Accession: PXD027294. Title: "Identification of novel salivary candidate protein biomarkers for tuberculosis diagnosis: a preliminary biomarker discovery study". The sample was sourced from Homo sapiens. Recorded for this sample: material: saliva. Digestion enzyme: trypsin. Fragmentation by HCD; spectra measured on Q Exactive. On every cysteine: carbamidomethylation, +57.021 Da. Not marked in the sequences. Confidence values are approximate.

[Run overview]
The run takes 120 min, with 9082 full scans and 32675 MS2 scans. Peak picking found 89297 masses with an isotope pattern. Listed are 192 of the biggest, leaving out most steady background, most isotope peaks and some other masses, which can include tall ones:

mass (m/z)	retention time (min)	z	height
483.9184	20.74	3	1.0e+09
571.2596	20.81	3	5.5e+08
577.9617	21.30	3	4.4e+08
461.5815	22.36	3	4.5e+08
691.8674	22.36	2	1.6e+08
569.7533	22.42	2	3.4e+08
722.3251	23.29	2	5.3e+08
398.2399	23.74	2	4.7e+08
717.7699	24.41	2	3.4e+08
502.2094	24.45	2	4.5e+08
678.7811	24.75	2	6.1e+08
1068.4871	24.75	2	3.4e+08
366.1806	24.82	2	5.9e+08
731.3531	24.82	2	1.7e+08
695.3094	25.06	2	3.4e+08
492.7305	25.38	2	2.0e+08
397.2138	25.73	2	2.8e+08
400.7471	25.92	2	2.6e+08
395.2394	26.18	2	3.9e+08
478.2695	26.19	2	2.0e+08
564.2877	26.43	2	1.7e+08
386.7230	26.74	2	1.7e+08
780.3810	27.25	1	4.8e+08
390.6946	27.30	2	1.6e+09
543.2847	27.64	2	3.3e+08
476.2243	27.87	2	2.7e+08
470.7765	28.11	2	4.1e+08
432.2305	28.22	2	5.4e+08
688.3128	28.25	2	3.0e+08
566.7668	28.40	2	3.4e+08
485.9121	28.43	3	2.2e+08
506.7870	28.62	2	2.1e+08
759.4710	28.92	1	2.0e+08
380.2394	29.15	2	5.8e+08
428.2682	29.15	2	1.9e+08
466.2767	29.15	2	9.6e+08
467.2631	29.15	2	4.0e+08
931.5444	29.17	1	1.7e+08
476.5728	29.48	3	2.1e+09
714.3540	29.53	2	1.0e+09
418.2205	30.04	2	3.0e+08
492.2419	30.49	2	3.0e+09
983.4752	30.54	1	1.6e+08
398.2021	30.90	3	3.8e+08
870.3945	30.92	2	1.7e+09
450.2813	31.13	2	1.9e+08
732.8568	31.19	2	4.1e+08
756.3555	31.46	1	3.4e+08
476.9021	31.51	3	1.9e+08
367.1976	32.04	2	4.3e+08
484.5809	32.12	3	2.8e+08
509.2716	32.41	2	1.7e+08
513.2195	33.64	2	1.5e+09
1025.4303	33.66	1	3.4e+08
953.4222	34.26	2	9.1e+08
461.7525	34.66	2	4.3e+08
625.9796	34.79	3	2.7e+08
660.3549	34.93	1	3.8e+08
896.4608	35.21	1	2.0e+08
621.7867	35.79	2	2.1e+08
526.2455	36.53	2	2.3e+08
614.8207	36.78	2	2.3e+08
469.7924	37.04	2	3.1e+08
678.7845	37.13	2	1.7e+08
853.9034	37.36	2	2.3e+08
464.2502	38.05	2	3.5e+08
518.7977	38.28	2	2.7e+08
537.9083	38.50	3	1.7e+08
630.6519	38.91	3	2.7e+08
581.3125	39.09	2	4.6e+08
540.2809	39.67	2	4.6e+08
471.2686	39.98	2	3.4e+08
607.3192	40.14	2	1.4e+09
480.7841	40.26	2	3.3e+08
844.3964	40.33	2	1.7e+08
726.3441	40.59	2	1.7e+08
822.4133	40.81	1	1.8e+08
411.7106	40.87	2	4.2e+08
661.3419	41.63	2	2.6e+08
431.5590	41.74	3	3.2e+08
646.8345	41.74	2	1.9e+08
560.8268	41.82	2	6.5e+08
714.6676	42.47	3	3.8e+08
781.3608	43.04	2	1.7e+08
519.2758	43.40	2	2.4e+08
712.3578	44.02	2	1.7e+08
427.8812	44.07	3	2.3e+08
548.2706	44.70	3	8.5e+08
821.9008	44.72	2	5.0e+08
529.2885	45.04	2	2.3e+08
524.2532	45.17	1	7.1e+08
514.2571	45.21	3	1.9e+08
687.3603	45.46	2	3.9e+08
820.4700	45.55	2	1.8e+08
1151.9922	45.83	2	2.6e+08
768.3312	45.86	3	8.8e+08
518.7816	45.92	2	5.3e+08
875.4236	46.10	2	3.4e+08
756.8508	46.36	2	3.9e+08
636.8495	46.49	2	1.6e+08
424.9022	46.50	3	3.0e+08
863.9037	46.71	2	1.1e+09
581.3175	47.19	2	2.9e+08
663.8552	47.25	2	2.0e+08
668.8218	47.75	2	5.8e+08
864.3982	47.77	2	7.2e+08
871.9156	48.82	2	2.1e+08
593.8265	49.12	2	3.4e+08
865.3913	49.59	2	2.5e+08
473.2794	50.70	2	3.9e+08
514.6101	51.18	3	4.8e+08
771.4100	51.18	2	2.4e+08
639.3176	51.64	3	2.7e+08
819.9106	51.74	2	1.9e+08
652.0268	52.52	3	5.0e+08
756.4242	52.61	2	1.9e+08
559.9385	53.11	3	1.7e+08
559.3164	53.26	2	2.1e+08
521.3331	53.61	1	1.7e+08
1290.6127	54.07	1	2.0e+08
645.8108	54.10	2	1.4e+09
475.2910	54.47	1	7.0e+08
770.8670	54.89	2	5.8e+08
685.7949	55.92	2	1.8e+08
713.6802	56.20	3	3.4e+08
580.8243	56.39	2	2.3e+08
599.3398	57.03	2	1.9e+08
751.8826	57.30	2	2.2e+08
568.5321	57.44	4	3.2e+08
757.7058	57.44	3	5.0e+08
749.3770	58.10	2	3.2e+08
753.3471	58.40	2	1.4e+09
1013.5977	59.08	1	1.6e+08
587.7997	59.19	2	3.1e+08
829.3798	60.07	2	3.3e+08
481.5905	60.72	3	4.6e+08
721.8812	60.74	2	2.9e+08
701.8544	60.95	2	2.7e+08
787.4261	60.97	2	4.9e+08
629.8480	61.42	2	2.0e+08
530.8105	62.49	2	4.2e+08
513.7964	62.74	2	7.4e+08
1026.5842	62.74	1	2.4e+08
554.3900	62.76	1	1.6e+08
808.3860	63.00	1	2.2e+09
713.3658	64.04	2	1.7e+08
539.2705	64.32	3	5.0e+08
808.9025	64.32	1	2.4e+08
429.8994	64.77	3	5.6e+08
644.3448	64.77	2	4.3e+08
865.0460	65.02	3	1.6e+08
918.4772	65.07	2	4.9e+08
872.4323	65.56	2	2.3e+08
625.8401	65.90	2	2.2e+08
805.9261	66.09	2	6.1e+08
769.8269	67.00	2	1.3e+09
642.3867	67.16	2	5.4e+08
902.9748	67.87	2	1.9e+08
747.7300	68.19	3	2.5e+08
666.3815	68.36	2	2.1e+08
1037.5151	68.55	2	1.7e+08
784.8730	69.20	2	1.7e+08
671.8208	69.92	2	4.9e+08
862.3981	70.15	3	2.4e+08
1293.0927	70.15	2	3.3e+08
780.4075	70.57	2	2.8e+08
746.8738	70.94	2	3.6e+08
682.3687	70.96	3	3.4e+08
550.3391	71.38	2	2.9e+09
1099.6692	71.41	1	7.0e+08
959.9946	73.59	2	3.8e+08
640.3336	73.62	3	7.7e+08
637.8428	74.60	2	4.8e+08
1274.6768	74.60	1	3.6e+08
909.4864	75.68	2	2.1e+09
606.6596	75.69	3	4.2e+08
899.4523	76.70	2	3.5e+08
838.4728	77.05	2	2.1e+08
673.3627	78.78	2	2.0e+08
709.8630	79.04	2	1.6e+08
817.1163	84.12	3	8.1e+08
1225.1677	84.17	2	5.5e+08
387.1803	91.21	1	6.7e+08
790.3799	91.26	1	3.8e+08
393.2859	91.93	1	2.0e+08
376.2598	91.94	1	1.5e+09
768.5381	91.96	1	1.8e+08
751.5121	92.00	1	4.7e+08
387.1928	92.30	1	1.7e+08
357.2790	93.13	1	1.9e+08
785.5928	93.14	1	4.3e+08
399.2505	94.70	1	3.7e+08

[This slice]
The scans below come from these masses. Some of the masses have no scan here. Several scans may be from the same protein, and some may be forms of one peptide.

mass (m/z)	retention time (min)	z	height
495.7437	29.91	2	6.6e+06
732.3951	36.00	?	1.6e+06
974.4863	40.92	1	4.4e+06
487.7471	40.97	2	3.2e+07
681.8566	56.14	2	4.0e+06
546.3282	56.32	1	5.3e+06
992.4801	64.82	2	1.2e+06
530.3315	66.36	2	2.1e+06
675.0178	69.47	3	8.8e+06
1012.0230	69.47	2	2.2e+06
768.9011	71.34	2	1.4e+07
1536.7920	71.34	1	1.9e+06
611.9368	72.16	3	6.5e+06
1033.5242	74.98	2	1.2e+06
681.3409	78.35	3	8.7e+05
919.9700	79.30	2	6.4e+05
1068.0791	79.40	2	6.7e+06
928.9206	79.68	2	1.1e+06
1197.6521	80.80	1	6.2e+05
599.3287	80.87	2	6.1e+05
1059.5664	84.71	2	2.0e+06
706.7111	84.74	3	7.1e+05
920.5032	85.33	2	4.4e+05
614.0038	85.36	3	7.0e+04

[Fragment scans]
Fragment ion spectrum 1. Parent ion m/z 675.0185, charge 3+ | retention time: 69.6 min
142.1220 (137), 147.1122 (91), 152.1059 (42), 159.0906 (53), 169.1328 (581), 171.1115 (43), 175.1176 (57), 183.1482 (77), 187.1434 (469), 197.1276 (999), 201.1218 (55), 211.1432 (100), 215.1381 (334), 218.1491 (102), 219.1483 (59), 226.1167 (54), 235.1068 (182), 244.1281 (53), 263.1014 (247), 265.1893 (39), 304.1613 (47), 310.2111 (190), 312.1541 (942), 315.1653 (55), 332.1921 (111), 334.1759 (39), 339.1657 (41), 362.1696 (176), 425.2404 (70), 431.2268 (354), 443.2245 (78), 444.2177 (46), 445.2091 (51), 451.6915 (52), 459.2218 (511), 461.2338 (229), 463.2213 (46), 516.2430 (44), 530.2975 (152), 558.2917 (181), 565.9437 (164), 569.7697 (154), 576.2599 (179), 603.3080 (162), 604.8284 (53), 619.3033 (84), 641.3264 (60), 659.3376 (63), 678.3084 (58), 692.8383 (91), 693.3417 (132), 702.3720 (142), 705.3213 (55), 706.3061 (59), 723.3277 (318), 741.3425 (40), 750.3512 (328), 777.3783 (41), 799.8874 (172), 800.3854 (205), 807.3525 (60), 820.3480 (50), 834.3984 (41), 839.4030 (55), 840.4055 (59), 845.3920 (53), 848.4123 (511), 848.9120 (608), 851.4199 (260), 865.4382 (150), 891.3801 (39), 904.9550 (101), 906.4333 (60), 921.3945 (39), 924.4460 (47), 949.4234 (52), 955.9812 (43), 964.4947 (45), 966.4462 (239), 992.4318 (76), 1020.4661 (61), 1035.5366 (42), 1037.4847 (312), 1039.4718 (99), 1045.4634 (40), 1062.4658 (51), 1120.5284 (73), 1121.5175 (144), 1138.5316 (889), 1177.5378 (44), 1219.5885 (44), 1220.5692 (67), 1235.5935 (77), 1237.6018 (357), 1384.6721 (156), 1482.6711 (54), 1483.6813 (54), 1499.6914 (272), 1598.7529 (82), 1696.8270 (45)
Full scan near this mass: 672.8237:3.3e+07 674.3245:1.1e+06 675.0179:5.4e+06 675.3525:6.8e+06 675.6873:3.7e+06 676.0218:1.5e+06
Assignment: ITLPVDFVTADKFDENAK
Probability: 0.99
Protein: Phosphoglycerate kinase 1 (PGK1, P00558)
Ion assignments: {"147.11": "y1", "183.15": "int. LP-28", "187.14": "a2", "197.13": "b2-18", "201.12": "y2-17", "211.14": "int. LP", "215.14": "b2", "218.15": "y2", "235.11": "int. DF-28", "244.13": "int. DK", "263.10": "int. DF", "310.21": "b3-18", "312.15": "int. PVD", "315.17": "y3-17", "332.19": "y3", "362.17": "y6^2", "425.24": "int. LPVD", "443.22": "y4-18", "459.22": "int. PVDF", "461.23": "y4", "558.29": "int. PVDFV", "565.94": "y15^3", "569.77": "y10^2", "576.26": "y5", "619.30": "y11^2", "659.34": "int. PVDFVT", "692.84": "y12^2", "693.34": "y12^2 M+1", "705.32": "y6-18", "706.31": "y6-17", "723.33": "y6", "741.34": "y13-18^2", "750.35": "y13^2", "799.89": "y14^2", "800.39": "y14^2 M+1", "834.40": "y7-17", "839.40": "y15-18^2", "848.41": "y15^2", "848.91": "y15^2 M+1", "851.42": "y7", "904.96": "y16^2", "949.42": "y8-17", "966.45": "y8", "1020.47": "y9-17", "1037.48": "y9", "1120.53": "y10-18", "1138.53": "y10", "1219.59": "y11-18", "1220.57": "y11-17", "1237.60": "y11", "1384.67": "y12", "1482.67": "y13-17", "1483.68": "y13-17 M+1", "1499.69": "y13", "1598.75": "y14"}

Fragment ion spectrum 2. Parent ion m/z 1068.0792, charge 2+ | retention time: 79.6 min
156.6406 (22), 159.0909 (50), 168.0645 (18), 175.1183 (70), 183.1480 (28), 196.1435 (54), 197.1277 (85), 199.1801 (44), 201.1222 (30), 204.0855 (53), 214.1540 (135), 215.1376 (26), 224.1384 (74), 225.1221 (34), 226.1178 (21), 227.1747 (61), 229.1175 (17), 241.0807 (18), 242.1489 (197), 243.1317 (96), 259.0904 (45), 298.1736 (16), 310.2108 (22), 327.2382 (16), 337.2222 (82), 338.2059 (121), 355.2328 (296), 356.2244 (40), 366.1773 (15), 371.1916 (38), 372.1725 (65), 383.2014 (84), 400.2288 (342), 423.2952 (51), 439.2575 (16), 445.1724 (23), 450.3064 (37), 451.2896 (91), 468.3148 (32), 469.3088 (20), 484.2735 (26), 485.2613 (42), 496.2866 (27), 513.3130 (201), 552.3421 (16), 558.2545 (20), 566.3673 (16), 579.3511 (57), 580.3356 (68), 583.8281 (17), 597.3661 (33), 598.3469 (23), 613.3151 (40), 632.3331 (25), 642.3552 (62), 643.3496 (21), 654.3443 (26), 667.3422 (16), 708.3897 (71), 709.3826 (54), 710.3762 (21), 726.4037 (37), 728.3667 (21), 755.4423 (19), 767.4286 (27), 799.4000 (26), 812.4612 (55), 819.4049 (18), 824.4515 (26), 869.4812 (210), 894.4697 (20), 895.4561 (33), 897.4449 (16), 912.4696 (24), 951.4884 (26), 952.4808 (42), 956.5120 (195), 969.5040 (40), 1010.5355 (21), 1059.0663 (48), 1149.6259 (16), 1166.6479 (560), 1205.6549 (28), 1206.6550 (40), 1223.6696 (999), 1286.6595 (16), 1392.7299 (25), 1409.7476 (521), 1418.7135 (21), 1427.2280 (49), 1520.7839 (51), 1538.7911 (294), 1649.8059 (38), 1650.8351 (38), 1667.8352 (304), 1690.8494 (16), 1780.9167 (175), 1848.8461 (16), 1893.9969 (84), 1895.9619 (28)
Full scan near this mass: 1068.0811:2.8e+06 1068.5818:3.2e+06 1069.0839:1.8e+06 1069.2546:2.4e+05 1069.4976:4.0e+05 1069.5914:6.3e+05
Assignment: QLLLEEWGPLSGGLELPQR
Probability: 0.99
Protein: F-box only protein 50 (NCCRP1, Q6ZVX7)
Ion assignments: {"159.09": "Imm-W", "175.12": "y1", "199.18": "int. LL-28", "201.12": "int. LS", "214.15": "a2", "215.14": "int. LE-28", "224.14": "b2-18", "225.12": "b2-17", "226.12": "int. PQ", "227.17": "int. LL", "241.08": "int. EE-18", "242.15": "b2", "243.13": "int. LE", "259.09": "int. EE", "298.17": "int. PLS", "327.24": "a3", "337.22": "b3-18", "338.21": "b3-17", "355.23": "b3", "372.17": "int. LEE", "383.20": "y3-17", "400.23": "y3", "445.17": "int. EEW", "450.31": "b4-18", "451.29": "b4-17", "468.31": "b4", "485.26": "int. LLEE", "496.29": "y4-17", "513.31": "y4", "558.25": "int. LEEW", "579.35": "b5-18", "580.34": "b5-17", "583.83": "y11^2", "642.36": "y5", "708.39": "b6-18", "726.40": "b6", "755.44": "y6", "812.46": "y7", "869.48": "y8", "894.47": "b7-18", "895.46": "b7-17", "951.49": "b8-18", "952.48": "b8-17", "956.51": "y9", "969.50": "b8", "1059.07": "p-18^2", "1149.63": "y11-17", "1166.65": "y11", "1205.65": "y12-18", "1206.66": "y12-18 M+1", "1223.67": "y12", "1392.73": "y13-17", "1409.75": "y13", "1520.78": "y14-18", "1538.79": "y14", "1667.84": "y15", "1780.92": "y16", "1894.00": "y17"}

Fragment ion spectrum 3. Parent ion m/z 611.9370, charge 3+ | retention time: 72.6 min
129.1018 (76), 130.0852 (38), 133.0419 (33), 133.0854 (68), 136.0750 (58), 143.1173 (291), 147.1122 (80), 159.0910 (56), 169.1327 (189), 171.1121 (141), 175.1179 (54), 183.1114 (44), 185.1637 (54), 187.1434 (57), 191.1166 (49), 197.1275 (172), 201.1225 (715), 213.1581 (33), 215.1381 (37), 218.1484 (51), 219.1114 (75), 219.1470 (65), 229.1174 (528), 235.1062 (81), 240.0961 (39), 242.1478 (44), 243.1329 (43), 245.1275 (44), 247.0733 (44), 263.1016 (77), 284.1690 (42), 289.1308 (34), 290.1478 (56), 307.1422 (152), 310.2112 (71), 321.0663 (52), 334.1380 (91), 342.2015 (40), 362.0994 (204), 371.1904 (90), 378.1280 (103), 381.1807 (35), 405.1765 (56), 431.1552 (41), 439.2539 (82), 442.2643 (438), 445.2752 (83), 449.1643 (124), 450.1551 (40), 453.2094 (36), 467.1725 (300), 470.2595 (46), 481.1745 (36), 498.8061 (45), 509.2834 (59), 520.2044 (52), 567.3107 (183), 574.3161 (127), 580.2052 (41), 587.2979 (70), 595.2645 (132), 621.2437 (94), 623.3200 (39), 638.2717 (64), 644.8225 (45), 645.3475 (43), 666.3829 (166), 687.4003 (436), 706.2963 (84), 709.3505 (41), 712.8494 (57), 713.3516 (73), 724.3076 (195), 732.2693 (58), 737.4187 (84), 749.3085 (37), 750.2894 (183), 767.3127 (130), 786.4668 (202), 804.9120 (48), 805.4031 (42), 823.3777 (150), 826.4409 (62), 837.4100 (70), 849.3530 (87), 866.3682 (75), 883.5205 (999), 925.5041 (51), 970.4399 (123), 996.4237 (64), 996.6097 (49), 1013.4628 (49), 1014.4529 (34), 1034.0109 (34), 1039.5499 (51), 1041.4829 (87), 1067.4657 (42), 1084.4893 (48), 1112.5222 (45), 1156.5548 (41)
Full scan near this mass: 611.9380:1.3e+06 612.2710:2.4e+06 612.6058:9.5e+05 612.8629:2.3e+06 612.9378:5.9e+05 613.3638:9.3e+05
Assignment: no confident match

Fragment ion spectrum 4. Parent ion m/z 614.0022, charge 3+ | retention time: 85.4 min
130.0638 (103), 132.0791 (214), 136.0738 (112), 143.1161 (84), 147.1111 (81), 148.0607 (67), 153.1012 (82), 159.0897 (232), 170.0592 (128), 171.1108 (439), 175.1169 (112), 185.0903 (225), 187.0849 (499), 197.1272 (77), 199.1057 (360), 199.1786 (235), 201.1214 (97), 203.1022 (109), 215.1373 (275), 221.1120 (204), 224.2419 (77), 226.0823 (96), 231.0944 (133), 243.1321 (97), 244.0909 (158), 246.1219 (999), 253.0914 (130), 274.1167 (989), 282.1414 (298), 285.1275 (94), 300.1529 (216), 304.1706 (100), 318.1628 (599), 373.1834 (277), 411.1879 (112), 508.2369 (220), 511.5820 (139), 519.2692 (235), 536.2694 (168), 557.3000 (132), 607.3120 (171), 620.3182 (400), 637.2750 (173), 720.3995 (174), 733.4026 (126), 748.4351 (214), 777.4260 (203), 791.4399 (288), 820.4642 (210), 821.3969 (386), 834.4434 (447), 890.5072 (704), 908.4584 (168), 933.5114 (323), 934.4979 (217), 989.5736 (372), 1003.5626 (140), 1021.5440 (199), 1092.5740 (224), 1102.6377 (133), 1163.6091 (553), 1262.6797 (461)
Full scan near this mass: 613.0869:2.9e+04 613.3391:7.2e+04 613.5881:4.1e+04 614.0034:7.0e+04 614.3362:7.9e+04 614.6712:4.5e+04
Assignment: SWVLAVDHLAAVLFPTT
Probability: 0.99
Protein: Protein LEG1 homolog (LEG1, Q6P5S2)
Ion assignments: {"159.09": "Imm-W", "203.10": "y2-18", "221.11": "y2", "246.12": "a2", "274.12": "b2", "300.15": "y3-18", "318.16": "y3", "373.18": "b3", "557.30": "b5", "908.46": "b8", "1021.54": "b9", "1092.57": "b10", "1163.61": "b11", "1262.68": "b12"}

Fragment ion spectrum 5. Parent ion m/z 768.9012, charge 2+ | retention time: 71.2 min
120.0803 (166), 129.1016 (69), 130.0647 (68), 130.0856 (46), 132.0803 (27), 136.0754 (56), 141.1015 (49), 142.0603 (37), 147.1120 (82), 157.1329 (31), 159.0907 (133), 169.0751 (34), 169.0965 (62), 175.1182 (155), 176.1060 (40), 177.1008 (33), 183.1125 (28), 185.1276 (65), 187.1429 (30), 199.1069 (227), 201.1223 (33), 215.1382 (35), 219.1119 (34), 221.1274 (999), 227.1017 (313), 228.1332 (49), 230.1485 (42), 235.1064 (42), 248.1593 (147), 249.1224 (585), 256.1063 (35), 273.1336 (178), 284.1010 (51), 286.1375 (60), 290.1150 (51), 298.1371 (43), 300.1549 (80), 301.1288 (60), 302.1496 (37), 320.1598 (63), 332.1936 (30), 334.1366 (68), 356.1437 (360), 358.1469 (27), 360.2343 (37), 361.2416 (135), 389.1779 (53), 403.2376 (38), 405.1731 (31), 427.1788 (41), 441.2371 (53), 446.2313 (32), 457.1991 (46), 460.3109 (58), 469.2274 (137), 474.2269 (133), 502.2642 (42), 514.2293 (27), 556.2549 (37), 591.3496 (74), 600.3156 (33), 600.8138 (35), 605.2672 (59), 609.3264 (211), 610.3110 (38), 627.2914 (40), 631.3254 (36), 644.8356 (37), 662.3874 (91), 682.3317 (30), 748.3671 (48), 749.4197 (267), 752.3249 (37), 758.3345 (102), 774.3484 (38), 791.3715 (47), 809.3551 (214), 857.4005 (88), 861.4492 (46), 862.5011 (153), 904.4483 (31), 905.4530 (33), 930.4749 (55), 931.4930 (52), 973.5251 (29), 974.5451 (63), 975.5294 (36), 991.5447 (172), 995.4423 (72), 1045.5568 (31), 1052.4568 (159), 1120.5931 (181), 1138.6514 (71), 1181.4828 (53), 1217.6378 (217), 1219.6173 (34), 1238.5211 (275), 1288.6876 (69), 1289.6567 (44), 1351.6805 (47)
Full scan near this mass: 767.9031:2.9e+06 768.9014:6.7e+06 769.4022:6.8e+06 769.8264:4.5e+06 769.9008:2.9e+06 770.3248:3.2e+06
Assignment: TFAPEEISAMVLTK
Probability: 0.99
Protein: Endoplasmic reticulum chaperone BiP (HSPA5, P11021)
Ion assignments: {"120.08": "Imm-F", "129.10": "y1-18", "130.09": "y1-17", "141.10": "int. AP-28", "147.11": "y1", "169.10": "int. AP", "183.11": "int. IS-18", "187.14": "int. LT-28", "199.11": "int. PE-28", "201.12": "int. IS", "215.14": "int. LT", "219.11": "int. FA", "221.13": "a2", "227.10": "int. PE", "230.15": "y2-18", "248.16": "y2", "249.12": "b2", "290.12": "int. SAM", "298.14": "int. APE", "302.15": "b3-18", "320.16": "b3", "356.14": "int. PEE", "361.24": "y3", "427.18": "int. APEE", "460.31": "y4", "469.23": "int. PEEI", "556.25": "int. PEEIS", "591.35": "y5", "600.32": "y11-18^2", "600.81": "y11-17^2", "609.33": "y11^2", "627.29": "int. PEEISA", "644.84": "y12^2", "662.39": "y6", "749.42": "y7", "857.40": "b8-18", "862.50": "y8", "973.53": "y9-18", "991.54": "y9", "1120.59": "y10", "1217.64": "y11", "1288.69": "y12"}
Probably co-isolated: NWGEGWGFMPSDR/2 at m/z 769.82, with y1 175.12, b2 301.13, b3 358.15, y4 474.23, y5 605.27, y7 809.36, y8 995.44, y9 1052.46, y11 1238.52

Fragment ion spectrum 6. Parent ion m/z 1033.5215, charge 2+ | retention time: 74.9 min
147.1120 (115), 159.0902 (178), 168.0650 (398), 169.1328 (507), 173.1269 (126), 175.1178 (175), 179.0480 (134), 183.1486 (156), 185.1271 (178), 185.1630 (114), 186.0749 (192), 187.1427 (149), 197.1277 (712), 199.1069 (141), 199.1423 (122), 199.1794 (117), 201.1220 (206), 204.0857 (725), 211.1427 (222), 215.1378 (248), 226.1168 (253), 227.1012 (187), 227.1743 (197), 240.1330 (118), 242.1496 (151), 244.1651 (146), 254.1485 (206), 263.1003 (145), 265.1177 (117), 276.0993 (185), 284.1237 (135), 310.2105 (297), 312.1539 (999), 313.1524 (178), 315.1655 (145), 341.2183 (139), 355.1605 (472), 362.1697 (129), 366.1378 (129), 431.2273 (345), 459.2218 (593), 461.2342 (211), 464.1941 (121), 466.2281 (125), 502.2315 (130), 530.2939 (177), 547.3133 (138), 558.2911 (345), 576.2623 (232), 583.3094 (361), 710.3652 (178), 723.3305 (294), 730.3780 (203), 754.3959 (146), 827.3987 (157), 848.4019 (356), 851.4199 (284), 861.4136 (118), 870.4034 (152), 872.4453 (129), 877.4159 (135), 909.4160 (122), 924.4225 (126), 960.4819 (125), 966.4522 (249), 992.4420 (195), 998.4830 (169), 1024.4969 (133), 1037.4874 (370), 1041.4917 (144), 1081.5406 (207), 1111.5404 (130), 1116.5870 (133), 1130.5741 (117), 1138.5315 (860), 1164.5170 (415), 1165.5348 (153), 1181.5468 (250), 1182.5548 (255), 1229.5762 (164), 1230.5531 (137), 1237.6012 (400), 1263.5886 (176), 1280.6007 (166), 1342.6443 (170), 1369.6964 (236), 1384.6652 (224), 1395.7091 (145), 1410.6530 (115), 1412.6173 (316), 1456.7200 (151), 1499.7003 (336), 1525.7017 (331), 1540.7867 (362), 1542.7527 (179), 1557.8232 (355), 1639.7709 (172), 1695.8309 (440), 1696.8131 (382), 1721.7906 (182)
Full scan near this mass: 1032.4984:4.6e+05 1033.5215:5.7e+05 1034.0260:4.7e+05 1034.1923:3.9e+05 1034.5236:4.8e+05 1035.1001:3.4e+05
Assignment: no peptide assigned

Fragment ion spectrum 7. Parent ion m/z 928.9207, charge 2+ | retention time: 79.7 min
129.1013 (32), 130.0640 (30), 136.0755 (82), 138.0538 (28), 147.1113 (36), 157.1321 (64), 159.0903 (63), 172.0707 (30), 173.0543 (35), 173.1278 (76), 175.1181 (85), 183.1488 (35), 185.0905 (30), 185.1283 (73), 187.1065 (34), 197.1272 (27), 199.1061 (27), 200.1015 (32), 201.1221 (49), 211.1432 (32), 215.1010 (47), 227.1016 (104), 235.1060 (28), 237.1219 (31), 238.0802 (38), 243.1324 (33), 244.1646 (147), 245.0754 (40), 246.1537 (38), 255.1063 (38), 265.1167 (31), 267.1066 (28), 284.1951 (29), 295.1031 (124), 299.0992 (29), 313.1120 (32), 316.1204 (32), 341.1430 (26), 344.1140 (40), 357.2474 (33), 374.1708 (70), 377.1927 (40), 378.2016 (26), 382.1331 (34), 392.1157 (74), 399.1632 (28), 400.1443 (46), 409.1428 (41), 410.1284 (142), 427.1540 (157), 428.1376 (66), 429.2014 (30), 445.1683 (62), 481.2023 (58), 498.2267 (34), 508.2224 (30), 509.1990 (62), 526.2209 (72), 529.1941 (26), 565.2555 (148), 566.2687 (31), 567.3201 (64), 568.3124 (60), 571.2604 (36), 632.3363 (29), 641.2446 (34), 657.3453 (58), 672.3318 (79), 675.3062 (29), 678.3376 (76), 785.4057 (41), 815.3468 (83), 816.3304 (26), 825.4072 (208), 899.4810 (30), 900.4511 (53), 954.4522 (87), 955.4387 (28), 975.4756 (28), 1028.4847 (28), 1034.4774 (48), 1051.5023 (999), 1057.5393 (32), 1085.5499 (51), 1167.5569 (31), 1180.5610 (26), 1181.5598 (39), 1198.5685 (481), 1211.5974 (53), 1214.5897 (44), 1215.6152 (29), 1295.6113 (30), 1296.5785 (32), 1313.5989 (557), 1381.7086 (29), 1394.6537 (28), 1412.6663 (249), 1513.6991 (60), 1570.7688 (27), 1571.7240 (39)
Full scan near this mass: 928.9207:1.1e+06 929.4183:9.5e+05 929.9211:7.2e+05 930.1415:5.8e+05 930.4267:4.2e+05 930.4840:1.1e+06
Assignment: DGNGTVDFPEFLGMMAR
Probability: 0.99
Protein: Calmodulin-like protein 3 (CALML3, P27482)
Ion assignments: {"172.07": "int. GN", "173.05": "b2", "173.13": "int. TV-28", "175.12": "y1", "187.11": "int. VD-28", "199.11": "int. PE-28", "201.12": "int. TV", "215.10": "int. VD", "227.10": "int. PE", "246.15": "y2", "344.11": "b4", "374.17": "int. FPE", "377.19": "y3", "427.15": "b5-18", "428.14": "b5-17", "445.17": "b5", "526.22": "b6-18", "565.26": "y5", "641.24": "b7-18", "678.34": "y6", "825.41": "y7", "954.45": "y8", "1034.48": "y9-17", "1051.50": "y9", "1180.56": "y10-18", "1181.56": "y10-17", "1198.57": "y10", "1296.58": "y11-17", "1313.60": "y11", "1394.65": "y12-18", "1412.67": "y12", "1513.70": "y13"}

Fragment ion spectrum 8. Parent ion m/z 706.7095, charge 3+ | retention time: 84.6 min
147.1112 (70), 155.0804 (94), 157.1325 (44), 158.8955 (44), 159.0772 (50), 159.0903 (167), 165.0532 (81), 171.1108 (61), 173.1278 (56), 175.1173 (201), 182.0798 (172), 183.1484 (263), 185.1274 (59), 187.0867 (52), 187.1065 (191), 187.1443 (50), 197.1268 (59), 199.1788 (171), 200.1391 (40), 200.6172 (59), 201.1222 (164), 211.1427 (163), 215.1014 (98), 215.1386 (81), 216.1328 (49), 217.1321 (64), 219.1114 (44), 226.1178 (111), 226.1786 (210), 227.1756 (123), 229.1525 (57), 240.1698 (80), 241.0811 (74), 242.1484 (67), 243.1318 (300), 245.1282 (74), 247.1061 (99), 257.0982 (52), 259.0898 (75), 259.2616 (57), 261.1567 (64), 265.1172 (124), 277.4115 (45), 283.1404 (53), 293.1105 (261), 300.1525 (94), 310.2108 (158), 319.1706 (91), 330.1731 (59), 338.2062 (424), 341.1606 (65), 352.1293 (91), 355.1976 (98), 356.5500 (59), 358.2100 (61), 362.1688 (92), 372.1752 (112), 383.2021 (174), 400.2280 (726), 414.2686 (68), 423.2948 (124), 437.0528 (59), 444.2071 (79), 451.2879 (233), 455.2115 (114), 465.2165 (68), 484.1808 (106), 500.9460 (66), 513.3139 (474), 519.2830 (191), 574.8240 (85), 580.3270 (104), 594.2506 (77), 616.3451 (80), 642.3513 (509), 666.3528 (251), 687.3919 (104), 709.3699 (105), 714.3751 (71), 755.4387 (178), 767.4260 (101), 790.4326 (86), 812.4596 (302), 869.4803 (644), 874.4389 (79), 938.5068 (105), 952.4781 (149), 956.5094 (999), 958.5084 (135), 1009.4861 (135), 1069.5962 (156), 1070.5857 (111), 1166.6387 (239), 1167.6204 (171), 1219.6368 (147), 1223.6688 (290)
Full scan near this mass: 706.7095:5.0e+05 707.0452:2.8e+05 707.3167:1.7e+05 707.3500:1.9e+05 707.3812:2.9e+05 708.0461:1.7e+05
Against scan 2, the neutral mass is about 17.04 Da lighter. Shared peaks include scan 2's y4, y5, y6, y7, y8, y9, y11 and y12. Moved by the same mass: scan 2's b4 to 451.29, b6 to 709.37, b8 to 952.48.
Assignment: [Gln->pyro-Glu]-QLLLEEWGPLSGGLELPQR
Probability: 0.99
Protein: F-box only protein 50 (NCCRP1, Q6ZVX7)
Ion assignments: {"155.08": "int. GP", "159.09": "Imm-W", "171.11": "int. GL", "173.13": "int. LS-28", "175.12": "y1", "183.15": "int. PL-28", "197.13": "a2", "199.18": "int. LL-28", "200.62": "y3^2", "201.12": "int. LS", "211.14": "int. PL", "215.14": "int. LE-28", "226.12": "int. PQ", "227.18": "int. LL", "241.08": "int. EE-18", "243.13": "int. LE", "259.09": "int. EE", "300.15": "int. GLE", "310.21": "a3", "338.21": "b3", "341.16": "int. WGP", "355.20": "int. GPLS", "372.18": "int. LEE", "383.20": "y3-17", "400.23": "y3", "423.29": "a4", "451.29": "b4", "513.31": "y4", "574.82": "y11-18^2", "580.33": "b5", "642.35": "y5", "709.37": "b6", "755.44": "y6", "812.46": "y7", "869.48": "y8", "938.51": "y9-18", "952.48": "b8", "956.51": "y9", "1069.60": "y10", "1166.64": "y11", "1223.67": "y12"}

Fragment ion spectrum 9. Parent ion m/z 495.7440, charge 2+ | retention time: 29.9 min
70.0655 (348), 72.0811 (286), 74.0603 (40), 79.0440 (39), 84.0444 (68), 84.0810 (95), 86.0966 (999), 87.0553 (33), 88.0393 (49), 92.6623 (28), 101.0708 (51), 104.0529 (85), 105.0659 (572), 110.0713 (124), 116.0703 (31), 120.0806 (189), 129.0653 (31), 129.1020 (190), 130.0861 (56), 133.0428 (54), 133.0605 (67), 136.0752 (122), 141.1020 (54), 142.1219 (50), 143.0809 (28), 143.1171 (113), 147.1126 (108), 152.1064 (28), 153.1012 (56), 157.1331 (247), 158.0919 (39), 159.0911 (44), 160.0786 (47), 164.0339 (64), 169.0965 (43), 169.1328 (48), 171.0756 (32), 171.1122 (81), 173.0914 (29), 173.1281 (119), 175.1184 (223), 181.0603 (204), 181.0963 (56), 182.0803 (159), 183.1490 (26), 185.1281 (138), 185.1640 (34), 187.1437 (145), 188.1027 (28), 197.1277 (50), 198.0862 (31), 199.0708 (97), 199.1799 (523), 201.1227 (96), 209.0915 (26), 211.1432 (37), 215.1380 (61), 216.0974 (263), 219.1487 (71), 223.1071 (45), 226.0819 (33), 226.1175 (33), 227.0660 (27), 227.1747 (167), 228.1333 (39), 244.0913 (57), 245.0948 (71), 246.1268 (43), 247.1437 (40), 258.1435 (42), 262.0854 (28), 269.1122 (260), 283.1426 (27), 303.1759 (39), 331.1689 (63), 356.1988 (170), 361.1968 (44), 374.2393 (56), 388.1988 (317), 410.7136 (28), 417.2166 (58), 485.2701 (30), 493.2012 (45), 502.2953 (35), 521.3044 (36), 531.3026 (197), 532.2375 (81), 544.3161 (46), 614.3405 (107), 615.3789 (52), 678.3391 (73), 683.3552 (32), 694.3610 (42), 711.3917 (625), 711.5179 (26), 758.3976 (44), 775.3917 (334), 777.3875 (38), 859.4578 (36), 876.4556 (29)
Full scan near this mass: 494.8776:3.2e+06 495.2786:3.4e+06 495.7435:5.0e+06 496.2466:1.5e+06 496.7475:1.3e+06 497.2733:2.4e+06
Assignment: SQPM[Oxidation]GLWR
Probability: 0.99
Protein: Zinc-alpha-2-glycoprotein (AZGP1, P25311)
Ion assignments: {"70.07": "Imm-P", "84.04": "Imm-Q-17", "86.10": "Imm-L/I", "101.07": "Imm-Q", "104.05": "Imm-M", "158.09": "y1-17", "159.09": "Imm-W", "175.12": "y1", "188.10": "a2", "198.09": "b2-18", "199.07": "b2-17", "216.10": "b2", "356.20": "y6-64^2", "361.20": "y2", "388.20": "y6^2", "531.30": "y4", "614.34": "y5-64", "678.34": "y5", "711.39": "y6-64", "775.39": "y6"}
Probably co-isolated: LTCLQNLK/2 at m/z 495.27, with y1 147.11, b2 215.14, y3 374.24, y4 502.30, y5 615.38, y7 876.46

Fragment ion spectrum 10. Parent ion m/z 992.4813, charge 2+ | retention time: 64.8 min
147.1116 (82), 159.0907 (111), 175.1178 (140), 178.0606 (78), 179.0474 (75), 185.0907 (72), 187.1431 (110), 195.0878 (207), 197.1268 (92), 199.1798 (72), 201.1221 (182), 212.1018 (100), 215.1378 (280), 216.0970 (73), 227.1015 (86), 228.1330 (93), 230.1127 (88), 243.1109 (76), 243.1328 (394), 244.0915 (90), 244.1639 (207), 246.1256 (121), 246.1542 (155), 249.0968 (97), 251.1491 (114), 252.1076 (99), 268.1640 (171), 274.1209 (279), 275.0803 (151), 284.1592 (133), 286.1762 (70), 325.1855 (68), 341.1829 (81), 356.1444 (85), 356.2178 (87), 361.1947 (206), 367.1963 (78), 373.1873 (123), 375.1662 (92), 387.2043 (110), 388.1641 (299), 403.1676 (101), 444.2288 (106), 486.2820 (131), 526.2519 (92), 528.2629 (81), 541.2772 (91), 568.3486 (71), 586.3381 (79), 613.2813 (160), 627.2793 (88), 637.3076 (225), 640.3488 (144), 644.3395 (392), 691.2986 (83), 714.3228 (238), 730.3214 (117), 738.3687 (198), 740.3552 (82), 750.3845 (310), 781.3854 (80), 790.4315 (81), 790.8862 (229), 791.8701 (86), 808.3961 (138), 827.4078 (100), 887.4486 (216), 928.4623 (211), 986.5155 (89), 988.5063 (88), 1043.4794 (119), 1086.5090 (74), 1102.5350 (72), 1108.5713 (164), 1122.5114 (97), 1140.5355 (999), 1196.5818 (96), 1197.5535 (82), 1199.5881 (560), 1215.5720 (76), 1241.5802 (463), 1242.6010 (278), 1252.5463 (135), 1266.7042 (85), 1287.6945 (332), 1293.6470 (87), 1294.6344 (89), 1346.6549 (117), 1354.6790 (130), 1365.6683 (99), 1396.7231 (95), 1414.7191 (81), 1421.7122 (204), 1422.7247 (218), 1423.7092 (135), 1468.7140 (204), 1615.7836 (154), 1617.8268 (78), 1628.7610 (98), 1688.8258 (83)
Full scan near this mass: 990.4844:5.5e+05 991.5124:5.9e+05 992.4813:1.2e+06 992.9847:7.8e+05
Assignment: LEICNLTPDTLTSDTYK
Probability: 0.99
Protein: Calpain-2 catalytic subunit (CAPN2, P17655)
Ion assignments: {"147.11": "y1", "215.14": "a2", "243.13": "b2", "356.22": "b3", "388.16": "int. ICN", "526.25": "y4", "528.26": "int. PDTLT", "613.28": "y5", "714.32": "y6", "827.41": "y7", "928.46": "y8", "1043.48": "y9", "1122.51": "y10-18", "1140.54": "y10", "1241.58": "y11", "1354.68": "y12", "1468.71": "y13", "1628.76": "y14"}

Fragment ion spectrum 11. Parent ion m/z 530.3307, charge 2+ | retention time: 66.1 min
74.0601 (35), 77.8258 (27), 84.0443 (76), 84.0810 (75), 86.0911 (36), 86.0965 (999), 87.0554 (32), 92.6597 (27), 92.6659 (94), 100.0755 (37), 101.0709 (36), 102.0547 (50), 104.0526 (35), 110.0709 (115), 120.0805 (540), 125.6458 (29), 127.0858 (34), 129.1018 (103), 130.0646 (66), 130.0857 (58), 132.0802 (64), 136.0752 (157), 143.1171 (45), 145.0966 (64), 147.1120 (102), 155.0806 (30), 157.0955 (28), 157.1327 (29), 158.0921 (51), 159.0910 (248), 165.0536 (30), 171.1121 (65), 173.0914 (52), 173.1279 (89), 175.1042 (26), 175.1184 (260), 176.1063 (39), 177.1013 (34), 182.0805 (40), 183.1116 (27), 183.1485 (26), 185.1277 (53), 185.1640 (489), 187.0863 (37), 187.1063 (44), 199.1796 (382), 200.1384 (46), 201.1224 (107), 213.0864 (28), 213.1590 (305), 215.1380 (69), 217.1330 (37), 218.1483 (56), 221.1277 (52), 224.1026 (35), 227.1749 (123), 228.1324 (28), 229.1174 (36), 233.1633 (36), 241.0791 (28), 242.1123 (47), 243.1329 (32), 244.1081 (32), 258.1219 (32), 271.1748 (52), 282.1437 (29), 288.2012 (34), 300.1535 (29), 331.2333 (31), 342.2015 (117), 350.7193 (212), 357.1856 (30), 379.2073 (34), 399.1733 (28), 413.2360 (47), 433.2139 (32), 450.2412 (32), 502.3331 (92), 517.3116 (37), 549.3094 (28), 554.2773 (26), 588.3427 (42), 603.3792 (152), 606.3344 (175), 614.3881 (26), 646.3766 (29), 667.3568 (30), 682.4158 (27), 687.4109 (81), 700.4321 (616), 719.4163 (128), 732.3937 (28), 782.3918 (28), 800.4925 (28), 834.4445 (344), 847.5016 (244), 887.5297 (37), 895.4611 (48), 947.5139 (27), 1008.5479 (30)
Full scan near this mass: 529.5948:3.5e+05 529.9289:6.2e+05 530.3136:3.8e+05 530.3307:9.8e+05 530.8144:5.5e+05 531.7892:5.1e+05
Assignment: VLFPTTLIR
Probability: 0.99
Protein: Protein LEG1 homolog (LEG1, Q6P5S2)
Ion assignments: {"74.06": "Imm-T", "86.10": "Imm-L/I", "120.08": "Imm-F", "158.09": "y1-17", "175.12": "y1", "185.16": "a2", "199.18": "int. LI-28", "213.16": "b2", "215.14": "int. TL", "227.17": "int. LI", "271.17": "y2-17", "282.14": "int. PTT-18", "288.20": "y2", "300.15": "int. PTT", "350.72": "y6^2", "413.24": "int. PTTL", "502.33": "y4", "603.38": "y5", "682.42": "y6-18", "700.43": "y6", "847.50": "y7"}

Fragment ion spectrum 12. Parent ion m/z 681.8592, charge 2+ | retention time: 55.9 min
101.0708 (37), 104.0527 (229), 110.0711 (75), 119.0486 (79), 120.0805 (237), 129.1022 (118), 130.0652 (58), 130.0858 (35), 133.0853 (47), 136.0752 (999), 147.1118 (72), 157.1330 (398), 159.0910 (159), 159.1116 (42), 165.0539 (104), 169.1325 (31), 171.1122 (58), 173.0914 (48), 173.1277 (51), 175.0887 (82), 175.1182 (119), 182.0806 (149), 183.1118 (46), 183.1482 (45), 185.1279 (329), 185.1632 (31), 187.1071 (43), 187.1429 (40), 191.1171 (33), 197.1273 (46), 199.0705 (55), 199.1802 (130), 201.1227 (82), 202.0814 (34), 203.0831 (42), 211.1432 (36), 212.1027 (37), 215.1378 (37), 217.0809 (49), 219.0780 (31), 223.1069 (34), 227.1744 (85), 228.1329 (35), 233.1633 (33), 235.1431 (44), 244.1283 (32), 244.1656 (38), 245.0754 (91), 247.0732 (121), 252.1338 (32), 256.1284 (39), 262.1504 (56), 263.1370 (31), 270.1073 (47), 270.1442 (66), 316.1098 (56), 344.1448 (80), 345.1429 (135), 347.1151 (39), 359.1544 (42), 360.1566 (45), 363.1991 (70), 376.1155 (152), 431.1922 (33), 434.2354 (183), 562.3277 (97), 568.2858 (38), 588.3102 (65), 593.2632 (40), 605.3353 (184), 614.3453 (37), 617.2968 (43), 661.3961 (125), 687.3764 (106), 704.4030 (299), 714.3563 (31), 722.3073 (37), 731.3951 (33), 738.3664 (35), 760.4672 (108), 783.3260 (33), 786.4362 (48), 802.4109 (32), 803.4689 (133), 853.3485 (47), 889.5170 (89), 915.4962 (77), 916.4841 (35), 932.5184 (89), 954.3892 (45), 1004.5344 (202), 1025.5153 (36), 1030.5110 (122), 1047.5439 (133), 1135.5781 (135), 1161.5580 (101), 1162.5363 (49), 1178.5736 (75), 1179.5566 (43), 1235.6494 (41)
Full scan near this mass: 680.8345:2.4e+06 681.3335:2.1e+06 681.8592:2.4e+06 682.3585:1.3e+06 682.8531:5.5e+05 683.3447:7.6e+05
Assignment: ALMDEVVK[Carbamyl]ATSR
Probability: 0.90
Protein: Phosphoglycerate kinase 1 (PGK1, P00558)
Ion assignments: {"104.05": "Imm-M", "157.13": "a2", "175.12": "y1", "185.13": "b2", "262.15": "y2", "344.14": "int. DEV", "360.16": "int. LMD", "363.20": "y3", "376.12": "int. MDE", "431.19": "b4", "434.24": "y4", "588.31": "y5-17", "605.34": "y5", "687.38": "y6-17", "704.40": "y6", "786.44": "y7-17", "803.47": "y7", "915.50": "y8-17", "932.52": "y8", "1030.51": "y9-17", "1047.54": "y9", "1161.56": "y10-17", "1178.57": "y10"}

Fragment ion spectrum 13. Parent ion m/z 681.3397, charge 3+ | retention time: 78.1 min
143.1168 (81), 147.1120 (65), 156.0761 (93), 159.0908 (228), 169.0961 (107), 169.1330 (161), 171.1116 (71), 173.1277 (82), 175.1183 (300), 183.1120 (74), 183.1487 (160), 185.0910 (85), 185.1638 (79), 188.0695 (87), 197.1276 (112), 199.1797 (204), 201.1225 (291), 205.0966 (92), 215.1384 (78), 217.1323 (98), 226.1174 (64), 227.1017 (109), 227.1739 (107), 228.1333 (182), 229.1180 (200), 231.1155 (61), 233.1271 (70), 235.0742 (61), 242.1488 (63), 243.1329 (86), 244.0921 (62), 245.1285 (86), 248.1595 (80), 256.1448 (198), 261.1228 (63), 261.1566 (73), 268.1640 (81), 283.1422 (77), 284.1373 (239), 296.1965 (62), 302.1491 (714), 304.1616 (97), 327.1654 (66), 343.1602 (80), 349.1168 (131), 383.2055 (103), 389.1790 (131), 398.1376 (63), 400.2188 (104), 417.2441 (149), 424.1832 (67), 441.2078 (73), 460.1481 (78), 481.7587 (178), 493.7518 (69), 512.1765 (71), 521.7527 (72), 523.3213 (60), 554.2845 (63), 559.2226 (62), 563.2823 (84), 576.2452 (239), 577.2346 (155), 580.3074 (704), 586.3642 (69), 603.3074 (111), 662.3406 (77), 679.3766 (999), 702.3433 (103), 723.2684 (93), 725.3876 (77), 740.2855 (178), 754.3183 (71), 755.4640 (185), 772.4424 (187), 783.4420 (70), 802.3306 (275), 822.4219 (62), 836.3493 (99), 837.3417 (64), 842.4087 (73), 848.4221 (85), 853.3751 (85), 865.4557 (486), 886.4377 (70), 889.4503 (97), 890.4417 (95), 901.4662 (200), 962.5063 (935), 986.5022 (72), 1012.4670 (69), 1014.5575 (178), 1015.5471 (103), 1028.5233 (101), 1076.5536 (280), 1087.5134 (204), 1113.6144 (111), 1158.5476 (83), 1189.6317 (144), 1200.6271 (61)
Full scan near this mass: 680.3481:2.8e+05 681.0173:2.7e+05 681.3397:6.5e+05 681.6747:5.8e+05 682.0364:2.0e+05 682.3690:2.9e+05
Assignment: VENSM[Oxidation]YIINPWVYLER
Probability: 0.99
Protein: Protein LEG1 homolog (LEG1, Q6P5S2)
Ion assignments: {"159.09": "Imm-W", "175.12": "y1", "199.18": "int. II-28", "201.12": "a2", "215.14": "int. LE-28", "227.17": "int. II", "228.13": "int. IN", "229.12": "b2", "235.07": "int. SM[Oxidation]", "243.13": "int. LE", "244.09": "int. EN", "256.14": "int. PW-28", "284.14": "int. PW", "304.16": "y2", "343.16": "b3", "349.12": "int. NSM[Oxidation]", "383.21": "int. PWV", "398.14": "int. SM[Oxidation]Y", "400.22": "y3-17", "417.24": "y3", "481.76": "y7^2", "512.18": "int. NSM[Oxidation]Y", "559.22": "b5-18", "563.28": "y4-17", "577.23": "b5", "580.31": "y4", "679.38": "y5", "723.27": "b6-17", "740.29": "b6", "836.35": "b7-17", "848.42": "y6-17", "853.38": "b7", "865.46": "y6", "962.51": "y7", "1076.55": "y8", "1189.63": "y9"}

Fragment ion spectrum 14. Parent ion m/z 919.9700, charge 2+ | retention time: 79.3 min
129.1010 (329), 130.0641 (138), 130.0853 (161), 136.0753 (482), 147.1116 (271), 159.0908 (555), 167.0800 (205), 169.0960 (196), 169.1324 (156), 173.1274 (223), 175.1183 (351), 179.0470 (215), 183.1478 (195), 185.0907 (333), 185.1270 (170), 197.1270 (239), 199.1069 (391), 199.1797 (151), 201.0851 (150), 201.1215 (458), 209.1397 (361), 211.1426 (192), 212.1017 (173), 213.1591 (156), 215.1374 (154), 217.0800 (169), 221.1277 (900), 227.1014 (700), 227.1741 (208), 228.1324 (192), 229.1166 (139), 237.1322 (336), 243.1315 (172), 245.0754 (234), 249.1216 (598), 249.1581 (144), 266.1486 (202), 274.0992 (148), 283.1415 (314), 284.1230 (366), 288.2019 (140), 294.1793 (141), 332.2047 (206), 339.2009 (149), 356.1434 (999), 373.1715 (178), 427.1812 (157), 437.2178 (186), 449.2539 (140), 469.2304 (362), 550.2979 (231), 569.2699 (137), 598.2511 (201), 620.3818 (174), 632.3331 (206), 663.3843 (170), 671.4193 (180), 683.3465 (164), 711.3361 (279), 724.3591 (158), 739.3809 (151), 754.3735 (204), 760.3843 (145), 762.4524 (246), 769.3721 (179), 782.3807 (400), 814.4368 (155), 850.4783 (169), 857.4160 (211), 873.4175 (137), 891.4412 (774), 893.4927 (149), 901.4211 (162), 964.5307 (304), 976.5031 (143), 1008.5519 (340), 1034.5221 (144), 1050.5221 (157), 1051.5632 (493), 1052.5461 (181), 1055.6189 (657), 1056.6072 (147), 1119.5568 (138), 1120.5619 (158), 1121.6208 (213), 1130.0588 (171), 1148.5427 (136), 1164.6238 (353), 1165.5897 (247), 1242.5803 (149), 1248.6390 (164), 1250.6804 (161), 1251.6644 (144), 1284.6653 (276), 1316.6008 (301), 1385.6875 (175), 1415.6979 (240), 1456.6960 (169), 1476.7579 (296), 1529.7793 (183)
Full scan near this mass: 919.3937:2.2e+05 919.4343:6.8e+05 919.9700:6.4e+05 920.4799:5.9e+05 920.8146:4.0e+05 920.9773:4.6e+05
Against scan 5, this peptide measures about 302.14 Da heavier. Recurring here: that scan's b2 and y1. Shifted by that mass: that scan's y2 to 550.30 (y4 here), y3 to 663.38 (y5 here), y4 to 762.45 (y6 here), y5 to 893.49 (y7 here), y6 to 964.53 (y8 here).
Assignment: TFAPEEISAMVLTK[Carbamyl]MK
Probability: 0.65
Runners-up: TFAPEEISAMVLTKMK[Carbamyl], 0.10
Protein: Endoplasmic reticulum chaperone BiP (HSPA5, P11021), if the peptide is right
Ion assignments (top candidate): {"129.10": "y1-18", "130.09": "y1-17", "147.11": "y1", "221.13": "a2", "249.12": "b2", "449.25": "y3", "550.30": "y4", "663.38": "y5", "762.45": "y6", "893.49": "y7", "964.53": "y8", "1034.52": "y9-17", "1051.56": "y9"}

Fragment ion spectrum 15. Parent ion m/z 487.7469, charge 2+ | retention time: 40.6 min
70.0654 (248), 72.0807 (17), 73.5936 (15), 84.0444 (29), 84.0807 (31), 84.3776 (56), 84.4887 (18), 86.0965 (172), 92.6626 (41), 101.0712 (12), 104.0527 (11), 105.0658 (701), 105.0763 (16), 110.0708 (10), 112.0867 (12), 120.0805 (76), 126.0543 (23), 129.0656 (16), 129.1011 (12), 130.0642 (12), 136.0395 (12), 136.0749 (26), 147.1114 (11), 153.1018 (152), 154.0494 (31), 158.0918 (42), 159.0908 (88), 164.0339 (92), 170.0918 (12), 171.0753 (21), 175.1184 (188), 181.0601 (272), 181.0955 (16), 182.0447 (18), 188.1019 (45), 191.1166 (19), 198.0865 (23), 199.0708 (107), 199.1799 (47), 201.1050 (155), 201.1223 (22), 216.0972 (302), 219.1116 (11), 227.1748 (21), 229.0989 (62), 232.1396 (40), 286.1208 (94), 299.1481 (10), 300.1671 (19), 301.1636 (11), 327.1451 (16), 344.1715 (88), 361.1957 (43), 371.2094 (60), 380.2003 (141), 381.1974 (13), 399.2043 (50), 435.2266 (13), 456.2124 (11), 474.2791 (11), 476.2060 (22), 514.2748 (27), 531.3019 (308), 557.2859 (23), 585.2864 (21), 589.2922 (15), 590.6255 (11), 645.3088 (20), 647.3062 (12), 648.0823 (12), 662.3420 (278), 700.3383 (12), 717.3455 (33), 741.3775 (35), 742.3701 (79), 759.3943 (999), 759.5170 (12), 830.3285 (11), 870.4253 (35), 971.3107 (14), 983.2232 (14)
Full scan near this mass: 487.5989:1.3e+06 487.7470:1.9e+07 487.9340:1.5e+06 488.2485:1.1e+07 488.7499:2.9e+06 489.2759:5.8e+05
Compared with scan 9, this peptide measures about 15.99 Da lighter. Recurring here: scan 9's b2, y1, y2 and y4. Shifted by that mass, divided by the ion's charge: scan 9's y5 to 662.34, y6 to 759.39, y6^2 to 380.20.
Assignment: SQPMGLWR
Probability: 0.99
Protein: Zinc-alpha-2-glycoprotein (AZGP1, P25311)
Ion assignments: {"70.07": "Imm-P", "84.04": "Imm-Q-17", "86.10": "Imm-L/I", "101.07": "Imm-Q", "104.05": "Imm-M", "112.09": "Imm-R-17", "158.09": "y1-17", "159.09": "Imm-W", "175.12": "y1", "188.10": "a2", "198.09": "b2-18", "199.07": "b2-17", "201.11": "int. PM-28", "216.10": "b2", "229.10": "int. PM", "286.12": "int. PMG", "300.17": "int. LW", "344.17": "y2-17", "361.20": "y2", "380.20": "y6^2", "399.20": "int. PMGL", "474.28": "y3", "514.27": "y4-17", "531.30": "y4", "585.29": "int. PMGLW", "645.31": "y5-17", "662.34": "y5", "742.37": "y6-17", "759.39": "y6", "870.43": "y7-17"}

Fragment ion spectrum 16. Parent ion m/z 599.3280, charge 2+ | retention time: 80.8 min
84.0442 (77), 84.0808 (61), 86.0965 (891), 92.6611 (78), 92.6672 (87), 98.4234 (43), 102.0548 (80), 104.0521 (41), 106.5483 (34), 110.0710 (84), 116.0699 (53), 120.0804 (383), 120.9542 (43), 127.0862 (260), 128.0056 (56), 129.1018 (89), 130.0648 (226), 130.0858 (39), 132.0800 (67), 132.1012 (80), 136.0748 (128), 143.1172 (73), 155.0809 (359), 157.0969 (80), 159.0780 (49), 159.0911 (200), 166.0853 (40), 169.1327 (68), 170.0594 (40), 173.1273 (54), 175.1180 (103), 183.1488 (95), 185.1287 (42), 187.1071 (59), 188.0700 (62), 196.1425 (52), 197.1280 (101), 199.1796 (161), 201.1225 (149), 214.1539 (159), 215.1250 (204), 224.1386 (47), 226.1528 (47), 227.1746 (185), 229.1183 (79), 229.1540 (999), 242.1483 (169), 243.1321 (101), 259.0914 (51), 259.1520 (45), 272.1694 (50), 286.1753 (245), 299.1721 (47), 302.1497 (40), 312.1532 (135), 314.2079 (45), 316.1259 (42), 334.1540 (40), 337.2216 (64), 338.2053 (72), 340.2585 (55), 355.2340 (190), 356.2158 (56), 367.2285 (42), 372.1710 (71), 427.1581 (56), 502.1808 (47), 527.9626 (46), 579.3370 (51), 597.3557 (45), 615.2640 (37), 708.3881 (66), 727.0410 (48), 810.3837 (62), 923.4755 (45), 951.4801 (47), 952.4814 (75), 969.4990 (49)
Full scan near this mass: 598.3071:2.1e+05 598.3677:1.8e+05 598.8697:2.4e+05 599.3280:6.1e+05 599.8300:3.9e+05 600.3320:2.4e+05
Against scan 2, this peptide measures about 937.50 Da lighter. Shared peaks include scan 2's b2, b3 and b8. Shifted by that mass: that scan's y12 to 286.18 (y3 here).
Assignment: QLLLEEWGPL
Probability: 0.99
Protein: F-box only protein 50 (NCCRP1, Q6ZVX7)
Ion assignments: {"84.04": "Imm-E-18", "86.10": "Imm-L/I", "102.05": "Imm-E", "132.10": "y1", "159.09": "Imm-W", "214.15": "a2", "224.14": "b2-18", "229.15": "y2", "242.15": "b2", "286.18": "y3", "337.22": "b3-18", "338.21": "b3-17", "340.26": "int. LLL", "355.23": "b3", "356.22": "int. LLE", "597.36": "b5", "708.39": "b6-18", "951.48": "b8-18", "952.48": "b8-17", "969.50": "b8"}

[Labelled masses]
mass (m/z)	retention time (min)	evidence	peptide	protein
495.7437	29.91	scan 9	SQPM[Oxidation]GLWR	AZGP1
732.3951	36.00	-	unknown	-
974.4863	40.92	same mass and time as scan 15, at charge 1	SQPMGLWR	AZGP1
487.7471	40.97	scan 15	SQPMGLWR	AZGP1
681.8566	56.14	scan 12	ALMDEVVK[Carbamyl]ATSR	PGK1
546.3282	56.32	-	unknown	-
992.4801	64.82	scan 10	LEICNLTPDTLTSDTYK	CAPN2
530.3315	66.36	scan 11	VLFPTTLIR	LEG1
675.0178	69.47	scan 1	ITLPVDFVTADKFDENAK	PGK1
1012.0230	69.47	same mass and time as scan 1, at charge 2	ITLPVDFVTADKFDENAK	PGK1
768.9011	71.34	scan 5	TFAPEEISAMVLTK	HSPA5
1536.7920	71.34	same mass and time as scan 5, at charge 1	TFAPEEISAMVLTK	HSPA5
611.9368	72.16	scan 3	unknown	-
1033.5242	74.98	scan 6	unknown	-
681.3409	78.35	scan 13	VENSM[Oxidation]YIINPWVYLER	LEG1
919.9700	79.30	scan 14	TFAPEEISAMVLTK[Carbamyl]MK (uncertain)	HSPA5, if the peptide is right
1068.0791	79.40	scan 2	QLLLEEWGPLSGGLELPQR	NCCRP1
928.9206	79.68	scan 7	DGNGTVDFPEFLGMMAR	CALML3
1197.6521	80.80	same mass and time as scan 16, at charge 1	QLLLEEWGPL	NCCRP1
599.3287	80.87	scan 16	QLLLEEWGPL	NCCRP1
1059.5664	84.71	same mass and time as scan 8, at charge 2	[Gln->pyro-Glu]-QLLLEEWGPLSGGLELPQR	NCCRP1
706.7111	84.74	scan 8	[Gln->pyro-Glu]-QLLLEEWGPLSGGLELPQR	NCCRP1
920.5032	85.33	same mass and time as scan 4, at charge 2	SWVLAVDHLAAVLFPTT	LEG1
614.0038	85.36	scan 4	SWVLAVDHLAAVLFPTT	LEG1

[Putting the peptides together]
- Scans 1 and 12: 2 peptides of Phosphoglycerate kinase 1 (PGK1, P00558). These scans cover residues 280-297 and 354-365 of its 417 residues.
- Scans 2, 8 and 16: 2 peptides of F-box only protein 50 (NCCRP1, Q6ZVX7). These scans cover residues 71-89 of its 275 residues.
- Scans 4, 11 and 13: 3 peptides of Protein LEG1 homolog (LEG1, Q6P5S2). These scans cover residues 45-60 and 239-258 of its 330 residues.